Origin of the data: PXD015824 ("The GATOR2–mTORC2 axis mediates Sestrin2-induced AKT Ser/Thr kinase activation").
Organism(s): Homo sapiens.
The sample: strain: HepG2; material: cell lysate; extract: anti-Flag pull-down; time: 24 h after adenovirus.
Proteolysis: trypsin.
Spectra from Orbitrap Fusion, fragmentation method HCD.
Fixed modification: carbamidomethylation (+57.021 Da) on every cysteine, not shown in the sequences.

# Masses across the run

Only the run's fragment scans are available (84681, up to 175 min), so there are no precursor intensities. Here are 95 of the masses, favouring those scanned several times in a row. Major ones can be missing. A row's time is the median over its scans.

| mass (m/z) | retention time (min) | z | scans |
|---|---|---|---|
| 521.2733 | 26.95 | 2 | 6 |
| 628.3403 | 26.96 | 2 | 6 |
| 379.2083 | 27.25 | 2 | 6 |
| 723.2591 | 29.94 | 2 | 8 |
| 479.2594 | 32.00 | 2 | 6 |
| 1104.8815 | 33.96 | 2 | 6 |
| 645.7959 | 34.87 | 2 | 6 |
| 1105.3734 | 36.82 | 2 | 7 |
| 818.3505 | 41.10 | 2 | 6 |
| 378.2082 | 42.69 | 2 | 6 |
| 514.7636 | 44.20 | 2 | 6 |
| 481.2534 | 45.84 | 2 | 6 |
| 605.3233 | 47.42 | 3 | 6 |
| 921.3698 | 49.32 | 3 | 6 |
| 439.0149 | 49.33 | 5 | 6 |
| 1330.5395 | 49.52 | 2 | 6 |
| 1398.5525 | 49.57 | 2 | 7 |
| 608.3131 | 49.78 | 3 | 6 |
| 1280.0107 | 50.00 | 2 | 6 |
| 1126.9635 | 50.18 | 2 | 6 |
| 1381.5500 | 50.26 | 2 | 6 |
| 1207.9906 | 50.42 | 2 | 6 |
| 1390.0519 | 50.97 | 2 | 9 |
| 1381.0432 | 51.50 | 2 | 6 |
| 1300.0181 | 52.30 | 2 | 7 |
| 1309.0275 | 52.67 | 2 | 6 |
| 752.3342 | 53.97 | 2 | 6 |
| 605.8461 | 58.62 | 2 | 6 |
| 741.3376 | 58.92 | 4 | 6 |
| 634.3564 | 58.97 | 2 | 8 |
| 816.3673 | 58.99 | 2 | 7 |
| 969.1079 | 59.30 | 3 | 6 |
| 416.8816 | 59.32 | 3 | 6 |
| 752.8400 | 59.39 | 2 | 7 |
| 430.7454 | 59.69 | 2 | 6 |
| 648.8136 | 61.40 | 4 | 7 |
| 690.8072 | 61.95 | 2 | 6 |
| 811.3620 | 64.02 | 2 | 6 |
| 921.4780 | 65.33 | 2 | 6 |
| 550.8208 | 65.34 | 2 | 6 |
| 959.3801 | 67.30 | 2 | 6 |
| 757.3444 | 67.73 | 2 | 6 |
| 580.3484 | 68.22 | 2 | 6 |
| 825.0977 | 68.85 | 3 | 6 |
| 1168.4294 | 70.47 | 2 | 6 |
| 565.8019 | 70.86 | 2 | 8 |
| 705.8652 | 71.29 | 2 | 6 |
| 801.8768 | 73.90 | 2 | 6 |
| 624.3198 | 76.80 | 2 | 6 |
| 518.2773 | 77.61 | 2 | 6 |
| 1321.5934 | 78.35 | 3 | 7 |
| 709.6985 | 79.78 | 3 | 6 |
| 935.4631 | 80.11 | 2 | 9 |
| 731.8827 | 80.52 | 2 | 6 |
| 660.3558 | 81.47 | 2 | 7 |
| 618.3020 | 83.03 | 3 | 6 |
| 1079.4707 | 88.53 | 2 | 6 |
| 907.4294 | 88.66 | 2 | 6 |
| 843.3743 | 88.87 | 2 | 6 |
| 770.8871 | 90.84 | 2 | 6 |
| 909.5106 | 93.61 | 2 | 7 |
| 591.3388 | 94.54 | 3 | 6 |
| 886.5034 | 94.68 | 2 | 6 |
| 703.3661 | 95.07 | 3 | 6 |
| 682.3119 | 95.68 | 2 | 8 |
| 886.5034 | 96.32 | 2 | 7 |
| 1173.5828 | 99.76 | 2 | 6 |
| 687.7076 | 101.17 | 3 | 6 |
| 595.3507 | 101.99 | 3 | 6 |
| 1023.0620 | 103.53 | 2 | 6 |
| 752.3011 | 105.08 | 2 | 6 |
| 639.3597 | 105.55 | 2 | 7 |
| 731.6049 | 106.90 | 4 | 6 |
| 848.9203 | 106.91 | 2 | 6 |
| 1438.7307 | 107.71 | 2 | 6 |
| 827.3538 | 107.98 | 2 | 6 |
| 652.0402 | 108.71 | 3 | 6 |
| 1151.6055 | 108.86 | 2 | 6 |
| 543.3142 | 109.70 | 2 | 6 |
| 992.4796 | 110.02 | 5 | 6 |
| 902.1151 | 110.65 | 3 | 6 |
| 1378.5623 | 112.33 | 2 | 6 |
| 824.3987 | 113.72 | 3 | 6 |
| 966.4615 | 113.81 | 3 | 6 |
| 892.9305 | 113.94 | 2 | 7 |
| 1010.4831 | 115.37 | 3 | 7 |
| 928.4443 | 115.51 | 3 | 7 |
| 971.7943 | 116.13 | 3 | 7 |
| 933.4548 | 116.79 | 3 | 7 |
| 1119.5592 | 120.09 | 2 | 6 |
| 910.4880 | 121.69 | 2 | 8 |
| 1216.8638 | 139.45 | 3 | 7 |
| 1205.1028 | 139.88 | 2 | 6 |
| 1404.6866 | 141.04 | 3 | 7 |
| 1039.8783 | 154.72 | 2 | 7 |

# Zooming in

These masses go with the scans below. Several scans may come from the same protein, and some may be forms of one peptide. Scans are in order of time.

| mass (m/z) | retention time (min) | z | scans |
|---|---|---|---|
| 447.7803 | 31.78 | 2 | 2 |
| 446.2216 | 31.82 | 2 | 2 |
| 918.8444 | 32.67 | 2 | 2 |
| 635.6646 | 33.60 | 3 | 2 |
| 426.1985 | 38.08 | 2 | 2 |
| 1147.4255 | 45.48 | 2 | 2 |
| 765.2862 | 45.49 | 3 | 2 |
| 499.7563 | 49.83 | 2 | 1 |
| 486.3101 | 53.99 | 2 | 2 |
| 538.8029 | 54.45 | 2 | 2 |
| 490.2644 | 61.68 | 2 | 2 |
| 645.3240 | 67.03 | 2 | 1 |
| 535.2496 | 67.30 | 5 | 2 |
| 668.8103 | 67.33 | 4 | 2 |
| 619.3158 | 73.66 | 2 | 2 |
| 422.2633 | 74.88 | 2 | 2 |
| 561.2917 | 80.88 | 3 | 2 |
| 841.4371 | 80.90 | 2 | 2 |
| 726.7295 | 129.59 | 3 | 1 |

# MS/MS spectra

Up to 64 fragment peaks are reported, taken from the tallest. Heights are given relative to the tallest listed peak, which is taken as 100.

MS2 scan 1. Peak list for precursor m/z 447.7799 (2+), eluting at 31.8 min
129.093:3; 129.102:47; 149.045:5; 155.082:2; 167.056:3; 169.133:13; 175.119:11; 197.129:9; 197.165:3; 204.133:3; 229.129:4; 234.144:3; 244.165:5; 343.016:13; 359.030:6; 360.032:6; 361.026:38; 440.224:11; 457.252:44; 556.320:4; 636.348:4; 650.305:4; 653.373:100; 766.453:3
Assigned peaks:
175.119  y1
457.252  y4
229.129  y4(2+)
556.320  y5
653.373  y6
766.453  y7
440.224  y4-NH3
636.348  y6-NH3
169.133  int(PV-CO)
197.129  int(PV)
Proposed peptide: KIPVPANR (confidence 0.99)
Source protein: RNA-binding protein PNO1 (PNO1, Q9NRX1)

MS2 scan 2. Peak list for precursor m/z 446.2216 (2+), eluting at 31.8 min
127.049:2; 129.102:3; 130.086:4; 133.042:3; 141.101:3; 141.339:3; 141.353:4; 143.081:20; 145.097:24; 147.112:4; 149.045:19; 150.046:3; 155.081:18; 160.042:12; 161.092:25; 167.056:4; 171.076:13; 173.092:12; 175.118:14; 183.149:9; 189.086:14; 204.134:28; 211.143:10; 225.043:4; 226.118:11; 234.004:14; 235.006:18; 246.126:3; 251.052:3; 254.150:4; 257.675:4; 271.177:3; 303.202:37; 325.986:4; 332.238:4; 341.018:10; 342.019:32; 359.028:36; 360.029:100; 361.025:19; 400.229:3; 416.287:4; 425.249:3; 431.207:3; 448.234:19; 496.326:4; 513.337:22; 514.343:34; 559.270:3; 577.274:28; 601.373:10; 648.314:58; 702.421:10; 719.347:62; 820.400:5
Assigned peaks:
175.118  y1
448.234  y3
577.274  y4
648.314  y5
719.347  y6
820.400  y7
173.092  b2
271.177  y2-NH3
431.207  y3-NH3
559.270  y4-H2O
155.081  b2-H2O
226.118  b3-H2O
145.097  a2
133.042  C(cam) immonium
Proposed peptide: ATAAECLR (confidence 0.99)
Source protein: SRSF protein kinase 1 (SRPK1, Q96SB4)

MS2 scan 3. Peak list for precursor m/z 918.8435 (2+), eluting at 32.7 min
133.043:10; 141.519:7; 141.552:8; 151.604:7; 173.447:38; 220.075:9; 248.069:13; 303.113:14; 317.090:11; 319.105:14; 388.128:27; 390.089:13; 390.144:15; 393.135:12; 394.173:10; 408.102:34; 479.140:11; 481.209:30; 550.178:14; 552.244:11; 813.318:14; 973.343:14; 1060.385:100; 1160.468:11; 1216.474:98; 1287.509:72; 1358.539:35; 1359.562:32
Assigned peaks:
394.173  y3
481.209  y4
552.244  y5
813.318  y7
973.343  y8
1060.385  y9
1216.474  y11
1287.509  y12
1358.539  y13
248.069  b2
408.102  b3
479.140  b4
550.178  b5
390.089  b3-H2O
133.043  a1
220.075  a2
303.113  int(CAA)
319.105  int(SCA)
390.144  int(SCAA)
Proposed peptide: CSCAAAGVSCTCASSCK (confidence 0.99)
Source protein: Metallothionein-1G (MT1G, P13640)

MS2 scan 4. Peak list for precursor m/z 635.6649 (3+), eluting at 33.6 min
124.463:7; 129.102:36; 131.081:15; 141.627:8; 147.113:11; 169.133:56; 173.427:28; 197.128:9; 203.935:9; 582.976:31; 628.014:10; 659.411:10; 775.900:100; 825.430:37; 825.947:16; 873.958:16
Assigned peaks:
147.113  y1
659.411  y6
775.900  y14(2+)
825.430  y15(2+)
873.958  y16(2+)
582.976  y16(3+)
129.102  y1-H2O
131.081  a2
169.133  int(PV-CO)
197.128  int(PV)
Proposed peptide: SAPVSTTETEDKGDVIKK (confidence 0.90)
Source protein: Intermembrane lipid transfer protein VPS13A (VPS13A, Q96RL7)

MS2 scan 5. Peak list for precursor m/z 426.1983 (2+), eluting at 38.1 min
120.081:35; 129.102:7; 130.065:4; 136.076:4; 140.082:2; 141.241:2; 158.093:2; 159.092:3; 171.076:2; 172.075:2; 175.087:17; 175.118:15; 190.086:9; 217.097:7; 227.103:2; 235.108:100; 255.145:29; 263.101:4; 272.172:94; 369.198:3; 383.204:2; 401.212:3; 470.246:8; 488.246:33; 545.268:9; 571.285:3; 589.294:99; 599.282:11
Assigned peaks:
175.118  y1
272.172  y2
401.212  y3
488.246  y4
589.294  y5
263.101  b2
158.093  y1-NH3
255.145  y2-NH3
383.204  y3-H2O
571.285  y5-H2O
235.108  a2
227.103  int(EP)
120.081  F immonium
Proposed peptide: DFTSEPR (confidence 0.99)
Source protein: Eukaryotic translation initiation factor 2 subunit 3 (EIF2S3, P41091) (or a close relative)

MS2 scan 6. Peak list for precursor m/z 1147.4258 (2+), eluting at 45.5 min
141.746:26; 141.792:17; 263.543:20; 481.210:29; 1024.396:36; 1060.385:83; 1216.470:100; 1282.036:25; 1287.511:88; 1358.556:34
Relative to scan 3, this peptide measures about 457.16 Da heavier. Recurring here: that scan's y4, y9, y11, y12 and y13.
Assigned peaks:
481.210  y4
1060.385  y9
1216.470  y11
1287.511  y12
1358.556  y13
1024.396  y19(2+)
Proposed peptide: MDPNCSCAAAGVSCTCASSCK (confidence 0.90)
Source protein: Metallothionein-1G (MT1G, P13640)

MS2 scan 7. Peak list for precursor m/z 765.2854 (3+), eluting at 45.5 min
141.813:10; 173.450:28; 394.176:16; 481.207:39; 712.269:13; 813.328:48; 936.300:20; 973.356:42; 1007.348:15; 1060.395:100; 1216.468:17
The same neutral mass as scan 6, at another charge and at about the same time. Recurring here: that scan's y4, y9 and y11.
Assigned peaks:
394.176  y3
481.207  y4
712.269  y6
813.328  y7
973.356  y8
1060.395  y9
1216.468  y11
936.300  b8
1007.348  b9
Proposed peptide: MDPNCSCAAAGVSCTCASSCK (confidence 0.90)
Source protein: Metallothionein-1G (MT1G, P13640)

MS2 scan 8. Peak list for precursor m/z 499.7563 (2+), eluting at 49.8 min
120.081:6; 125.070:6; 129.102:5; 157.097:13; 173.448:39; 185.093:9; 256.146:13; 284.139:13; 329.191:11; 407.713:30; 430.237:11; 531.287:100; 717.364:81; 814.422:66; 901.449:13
Assigned peaks:
329.191  y3
430.237  y4
531.287  y5
717.364  y6
814.422  y7
407.713  y7(2+)
901.449  y8
185.093  b2
157.097  a2
256.146  int(PW-CO)
284.139  int(PW)
Proposed peptide: PSPWTTPGR (confidence 0.99)
Source protein: Filamin-binding LIM protein 1 (FBLIM1, Q8WUP2)

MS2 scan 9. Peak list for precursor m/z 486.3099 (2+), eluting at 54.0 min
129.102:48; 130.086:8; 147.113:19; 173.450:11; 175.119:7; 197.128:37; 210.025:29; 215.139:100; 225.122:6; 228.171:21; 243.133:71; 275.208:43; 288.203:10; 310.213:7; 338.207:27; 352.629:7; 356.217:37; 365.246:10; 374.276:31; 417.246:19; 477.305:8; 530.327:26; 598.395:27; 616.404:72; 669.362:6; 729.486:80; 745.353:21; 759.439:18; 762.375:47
Assigned peaks:
147.113  y1
275.208  y2
374.276  y3
616.404  y5
729.486  y6
365.246  y6(2+)
243.133  b2
356.217  b3
129.102  y1-H2O
130.086  y1-NH3
598.395  y5-H2O
225.122  b2-H2O
338.207  b3-H2O
215.139  a2
477.305  parent-H2O(2+)
228.171  int(VK)
Proposed peptide: ELLEIVKK (confidence 0.98)
Source protein: S-adenosylmethionine synthase isoform type-2 (MAT2A, P31153)

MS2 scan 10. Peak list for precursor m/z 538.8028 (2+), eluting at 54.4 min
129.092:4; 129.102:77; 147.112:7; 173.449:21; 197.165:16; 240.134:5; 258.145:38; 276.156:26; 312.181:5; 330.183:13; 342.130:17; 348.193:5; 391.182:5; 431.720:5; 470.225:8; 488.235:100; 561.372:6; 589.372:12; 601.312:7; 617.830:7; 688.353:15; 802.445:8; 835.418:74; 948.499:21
Assigned peaks:
147.112  y1
276.156  y2
391.182  y3
488.235  y4
601.312  y5
688.353  y6
835.418  y7
948.499  y8
589.372  b5
129.102  y1-H2O
258.145  y2-H2O
470.225  y4-H2O
561.372  a5
330.183  int(IFS-H2O)
342.130  int(PDE)
348.193  int(IFS)
Proposed peptide: KIFSIPDEK (confidence 0.99)
Source protein: Ubiquitin carboxyl-terminal hydrolase 15 (USP15, Q9Y4E8)

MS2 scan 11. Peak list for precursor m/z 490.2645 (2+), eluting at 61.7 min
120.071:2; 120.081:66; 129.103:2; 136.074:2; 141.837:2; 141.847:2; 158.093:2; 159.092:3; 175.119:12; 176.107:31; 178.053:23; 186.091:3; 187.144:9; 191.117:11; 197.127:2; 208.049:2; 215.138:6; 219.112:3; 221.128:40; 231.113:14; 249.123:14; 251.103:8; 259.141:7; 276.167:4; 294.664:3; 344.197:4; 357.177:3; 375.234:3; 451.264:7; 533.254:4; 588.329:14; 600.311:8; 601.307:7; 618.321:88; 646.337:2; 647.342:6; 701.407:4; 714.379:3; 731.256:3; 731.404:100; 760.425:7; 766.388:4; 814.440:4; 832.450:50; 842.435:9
Assigned peaks:
175.119  y1
276.167  y2
375.234  y3
618.321  y5
731.404  y6
832.450  y7
249.123  b2
158.093  y1-NH3
259.141  y2-NH3
600.311  y5-H2O
714.379  y6-NH3
814.440  y7-H2O
231.113  b2-H2O
344.197  b3-H2O
221.128  a2
187.144  int(TI-CO)
197.127  int(TI-H2O)
215.138  int(TI)
357.177  int(IEN)
120.081  F immonium
Proposed peptide: FTIENVTR (confidence 0.99)
Source protein: RNA-binding protein PNO1 (PNO1, Q9NRX1)

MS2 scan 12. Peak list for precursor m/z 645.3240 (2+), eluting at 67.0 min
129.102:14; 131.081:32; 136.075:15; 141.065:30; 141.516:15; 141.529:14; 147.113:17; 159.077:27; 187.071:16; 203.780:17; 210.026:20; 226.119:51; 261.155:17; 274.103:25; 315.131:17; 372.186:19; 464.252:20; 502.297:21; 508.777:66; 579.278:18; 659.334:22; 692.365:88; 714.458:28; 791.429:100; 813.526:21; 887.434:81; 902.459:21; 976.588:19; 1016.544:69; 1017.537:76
Assigned peaks:
147.113  y1
464.252  y4
579.278  y5
692.365  y6
791.429  y7
1016.544  y9
508.777  y9(2+)
159.077  b2
274.103  b3
129.102  y1-H2O
902.459  y8-NH3
141.065  b2-H2O
131.081  a2
226.119  int(PQ)
Proposed peptide: GTDPQVIDMSVK (confidence 0.99)
Source protein: Intermembrane lipid transfer protein VPS13A (VPS13A, Q96RL7)

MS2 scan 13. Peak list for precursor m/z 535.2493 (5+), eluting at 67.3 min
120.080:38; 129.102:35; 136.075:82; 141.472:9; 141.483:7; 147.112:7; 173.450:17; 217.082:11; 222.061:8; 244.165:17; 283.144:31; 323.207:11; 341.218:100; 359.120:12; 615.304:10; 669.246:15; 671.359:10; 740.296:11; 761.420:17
Assigned peaks:
147.112  y1
244.165  y2
341.218  y3
761.420  y6
671.359  y11(2+)
669.246  b5
740.296  b6
129.102  y1-H2O
323.207  y3-H2O
283.144  a2
217.082  int(ES)
359.120  int(DEN)
120.080  F immonium
136.075  Y immonium
Proposed peptide: YFDENAAEDFEKHESVEYKPPK (confidence 0.90)
Source protein: Ubiquitin carboxyl-terminal hydrolase 15 (USP15, Q9Y4E8)

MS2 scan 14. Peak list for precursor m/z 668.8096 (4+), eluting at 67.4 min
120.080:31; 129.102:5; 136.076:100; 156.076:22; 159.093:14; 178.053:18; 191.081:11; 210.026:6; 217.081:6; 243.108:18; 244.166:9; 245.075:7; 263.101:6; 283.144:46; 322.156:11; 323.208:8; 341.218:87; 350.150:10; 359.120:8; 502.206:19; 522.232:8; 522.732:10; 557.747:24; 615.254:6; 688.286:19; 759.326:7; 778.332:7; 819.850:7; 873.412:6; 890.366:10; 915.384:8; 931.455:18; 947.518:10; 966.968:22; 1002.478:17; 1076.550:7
Assigned peaks:
244.166  y2
341.218  y3
947.518  y8
1076.550  y9
931.455  y15(2+)
966.968  y16(2+)
1002.478  y17(2+)
129.102  y1-H2O
323.208  y3-H2O
283.144  a2
217.081  int(ES)
245.075  int(DE)
263.101  int(FD)
359.120  int(DEN)
120.080  F immonium
136.076  Y immonium
Proposed peptide: YFDENAAEDFEKHESVEYKPPK (confidence 0.90)
Source protein: Ubiquitin carboxyl-terminal hydrolase 15 (USP15, Q9Y4E8)

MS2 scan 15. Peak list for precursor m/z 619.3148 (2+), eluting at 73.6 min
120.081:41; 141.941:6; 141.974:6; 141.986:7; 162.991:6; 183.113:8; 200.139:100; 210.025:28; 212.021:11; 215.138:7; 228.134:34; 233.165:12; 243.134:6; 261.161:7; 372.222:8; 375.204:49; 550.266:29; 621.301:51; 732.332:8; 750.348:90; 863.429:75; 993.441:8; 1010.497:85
Assigned peaks:
550.266  y5
621.301  y6
750.348  y7
863.429  y8
1010.497  y9
228.134  b2
375.204  b3
732.332  y7-H2O
200.139  a2
215.138  int(IE-CO)
233.165  int(LF-CO)
243.134  int(IE)
261.161  int(LF)
120.081  F immonium
Proposed peptide: NLFIEAGCSVK (confidence 0.99)
Source protein: Polypyrimidine tract-binding protein 3 (PTBP3, O95758)

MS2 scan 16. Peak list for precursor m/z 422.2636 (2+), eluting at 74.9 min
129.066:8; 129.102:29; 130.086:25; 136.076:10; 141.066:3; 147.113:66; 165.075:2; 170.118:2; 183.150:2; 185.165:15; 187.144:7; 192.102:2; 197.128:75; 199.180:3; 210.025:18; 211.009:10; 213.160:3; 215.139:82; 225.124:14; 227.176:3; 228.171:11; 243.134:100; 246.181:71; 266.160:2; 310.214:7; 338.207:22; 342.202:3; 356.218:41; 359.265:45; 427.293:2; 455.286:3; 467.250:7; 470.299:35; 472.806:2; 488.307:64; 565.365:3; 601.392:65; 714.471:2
Compared with scan 9, the neutral mass is about 128.09 Da lighter. Recurring here: that scan's b2, b3 and y1. Moved by the same mass: that scan's y3 to 246.181 (y2 here), y5 to 488.307 (y4 here), y6 to 601.392 (y5 here).
Assigned peaks:
147.113  y1
246.181  y2
359.265  y3
488.307  y4
601.392  y5
714.471  y6
243.134  b2
356.218  b3
129.102  y1-H2O
130.086  y1-NH3
228.171  y2-H2O
470.299  y4-H2O
225.124  b2-H2O
338.207  b3-H2O
467.250  b4-H2O
215.139  a2
185.165  int(IV-CO)
199.180  int(LL-CO)
213.160  int(IV)
227.176  int(LL)
342.202  int(EIV)
455.286  int(LEIV)
Proposed peptide: ELLEIVK (confidence 0.99)
Source protein: S-adenosylmethionine synthase isoform type-2 (MAT2A, P31153)

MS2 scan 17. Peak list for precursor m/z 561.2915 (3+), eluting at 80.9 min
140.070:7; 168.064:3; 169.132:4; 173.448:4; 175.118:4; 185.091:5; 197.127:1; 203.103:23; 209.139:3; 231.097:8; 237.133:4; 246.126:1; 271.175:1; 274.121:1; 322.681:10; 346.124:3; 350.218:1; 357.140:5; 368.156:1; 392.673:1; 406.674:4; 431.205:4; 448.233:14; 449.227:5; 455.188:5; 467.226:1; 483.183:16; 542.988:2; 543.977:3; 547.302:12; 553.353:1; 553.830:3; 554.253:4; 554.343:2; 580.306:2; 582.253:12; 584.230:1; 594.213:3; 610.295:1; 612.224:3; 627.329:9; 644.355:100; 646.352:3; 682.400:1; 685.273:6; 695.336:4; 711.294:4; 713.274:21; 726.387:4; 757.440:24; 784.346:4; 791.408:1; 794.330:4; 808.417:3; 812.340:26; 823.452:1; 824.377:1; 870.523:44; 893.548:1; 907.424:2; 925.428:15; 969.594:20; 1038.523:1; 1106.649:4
Assigned peaks:
175.118  y1
448.233  y3
547.302  y4
644.355  y5
322.681  y5(2+)
757.440  y6
870.523  y7
969.594  y8
1106.649  y9
553.830  y9(2+)
726.387  y12(2+)
231.097  b2
346.124  b3
713.274  b6
357.140  b6(2+)
812.340  b7
406.674  b7(2+)
925.428  b8
271.175  y2-NH3
431.205  y3-NH3
627.329  y5-NH3
794.330  b7-H2O
203.103  a2
784.346  a7
169.132  int(PV-CO)
197.127  int(PV)
209.139  int(HV-CO)
237.133  int(HV)
246.126  int(CL-CO)
274.121  int(CL)
350.218  int(HVI)
368.156  int(TEH)
467.226  int(TEHV)
483.183  int(DTEH)
Proposed peptide: TEDTEHVIIPVCLR (confidence 0.99)
Source protein: Ubiquitin carboxyl-terminal hydrolase 15 (USP15, Q9Y4E8)

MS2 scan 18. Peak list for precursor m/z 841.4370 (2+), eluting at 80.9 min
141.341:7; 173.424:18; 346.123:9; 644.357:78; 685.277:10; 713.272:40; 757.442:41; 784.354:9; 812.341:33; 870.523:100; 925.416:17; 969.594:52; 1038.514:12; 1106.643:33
The same neutral mass as scan 17, at another charge and at about the same time. The peaks in common include that scan's b6, b7, b8, y5, y6, y7, y8 and y9.
Assigned peaks:
644.357  y5
757.442  y6
870.523  y7
969.594  y8
1106.643  y9
346.123  b3
713.272  b6
812.341  b7
925.416  b8
1038.514  b9
685.277  a6
Proposed peptide: TEDTEHVIIPVCLR (confidence 0.90)
Source protein: Ubiquitin carboxyl-terminal hydrolase 15 (USP15, Q9Y4E8)

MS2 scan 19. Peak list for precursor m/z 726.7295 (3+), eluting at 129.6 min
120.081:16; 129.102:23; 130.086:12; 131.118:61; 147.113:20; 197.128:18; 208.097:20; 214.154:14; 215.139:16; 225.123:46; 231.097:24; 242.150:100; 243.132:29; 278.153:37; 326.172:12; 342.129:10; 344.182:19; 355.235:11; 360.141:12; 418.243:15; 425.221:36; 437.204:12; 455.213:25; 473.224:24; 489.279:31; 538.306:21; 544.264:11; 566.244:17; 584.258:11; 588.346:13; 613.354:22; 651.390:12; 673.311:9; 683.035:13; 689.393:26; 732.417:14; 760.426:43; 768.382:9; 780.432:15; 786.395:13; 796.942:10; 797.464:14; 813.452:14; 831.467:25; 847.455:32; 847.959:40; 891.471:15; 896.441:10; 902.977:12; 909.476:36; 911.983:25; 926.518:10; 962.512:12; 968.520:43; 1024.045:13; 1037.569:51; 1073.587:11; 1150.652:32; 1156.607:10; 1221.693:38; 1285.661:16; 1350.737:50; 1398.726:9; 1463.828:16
Assigned peaks:
147.113  y1
278.153  y2
425.221  y3
538.306  y4
651.390  y5
780.432  y6
909.476  y7
1037.569  y8
1150.652  y9
1221.693  y10
1350.737  y11
1463.828  y12
732.417  y12(2+)
796.942  y13(2+)
847.455  y14(2+)
911.983  y15(2+)
968.520  y16(2+)
242.150  b2
355.235  b3
129.102  y1-H2O
130.086  y1-NH3
891.471  y7-H2O
902.977  y15-H2O(2+)
1024.045  y17-NH3(2+)
225.123  b2-NH3
214.154  a2
231.097  int(ET)
326.172  int(LET-H2O)
342.129  int(ETE-H2O)
344.182  int(LET)
360.141  int(ETE)
473.224  int(LETE)
120.081  F immonium
847.959  y14(2+) 13C
Proposed peptide: LQLETEIEALKEELLFMK picked at isotope +1 (confidence 0.90)
Source protein: Keratin, type I cytoskeletal 18 (KRT18, P05783) (or a close relative)

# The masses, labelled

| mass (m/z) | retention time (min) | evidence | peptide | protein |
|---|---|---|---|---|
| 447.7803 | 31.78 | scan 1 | KIPVPANR | PNO1 |
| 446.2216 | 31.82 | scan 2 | ATAAECLR | SRPK1 |
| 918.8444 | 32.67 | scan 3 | CSCAAAGVSCTCASSCK | MT1G |
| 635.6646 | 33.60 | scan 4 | SAPVSTTETEDKGDVIKK | VPS13A |
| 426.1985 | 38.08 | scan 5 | DFTSEPR | EIF2S3 (or a close relative) |
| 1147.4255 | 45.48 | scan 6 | MDPNCSCAAAGVSCTCASSCK | MT1G |
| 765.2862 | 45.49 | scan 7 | MDPNCSCAAAGVSCTCASSCK | MT1G |
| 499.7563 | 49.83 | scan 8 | PSPWTTPGR | FBLIM1 |
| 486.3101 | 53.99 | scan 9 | ELLEIVKK | MAT2A |
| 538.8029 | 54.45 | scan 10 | KIFSIPDEK | USP15 |
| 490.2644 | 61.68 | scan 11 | FTIENVTR | PNO1 |
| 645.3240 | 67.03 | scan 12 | GTDPQVIDMSVK | VPS13A |
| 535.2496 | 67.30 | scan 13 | YFDENAAEDFEKHESVEYKPPK | USP15 |
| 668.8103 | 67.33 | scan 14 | YFDENAAEDFEKHESVEYKPPK | USP15 |
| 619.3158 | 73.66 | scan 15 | NLFIEAGCSVK | PTBP3 |
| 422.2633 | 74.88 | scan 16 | ELLEIVK | MAT2A |
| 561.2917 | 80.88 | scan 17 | TEDTEHVIIPVCLR | USP15 |
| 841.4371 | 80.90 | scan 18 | TEDTEHVIIPVCLR | USP15 |
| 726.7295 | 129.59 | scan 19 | LQLETEIEALKEELLFMK picked at isotope +1 | KRT18 (or a close relative) |

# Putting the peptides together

- Scans 1 and 11: 2 peptides of RNA-binding protein PNO1 (PNO1, Q9NRX1). These scans cover residues 77-84 and 192-199 of its 252 residues.
- Scans 3, 6 and 7: 2 peptides of Metallothionein-1G (MT1G, P13640). These scans cover residues 1-21 of its 62 residues.
- Scans 4 and 12: 2 peptides of Intermembrane lipid transfer protein VPS13A (VPS13A, Q96RL7). These scans cover residues 1021-1038 and 1636-1647 of its 3174 residues.
- Scans 9 and 16: 2 peptides of S-adenosylmethionine synthase isoform type-2 (MAT2A, P31153). These scans cover residues 344-351 of its 395 residues.
- Scans 10, 13, 14, 17 and 18: 3 peptides of Ubiquitin carboxyl-terminal hydrolase 15 (USP15, Q9Y4E8). These scans cover residues 167-175, 559-572 and 761-782 of its 981 residues.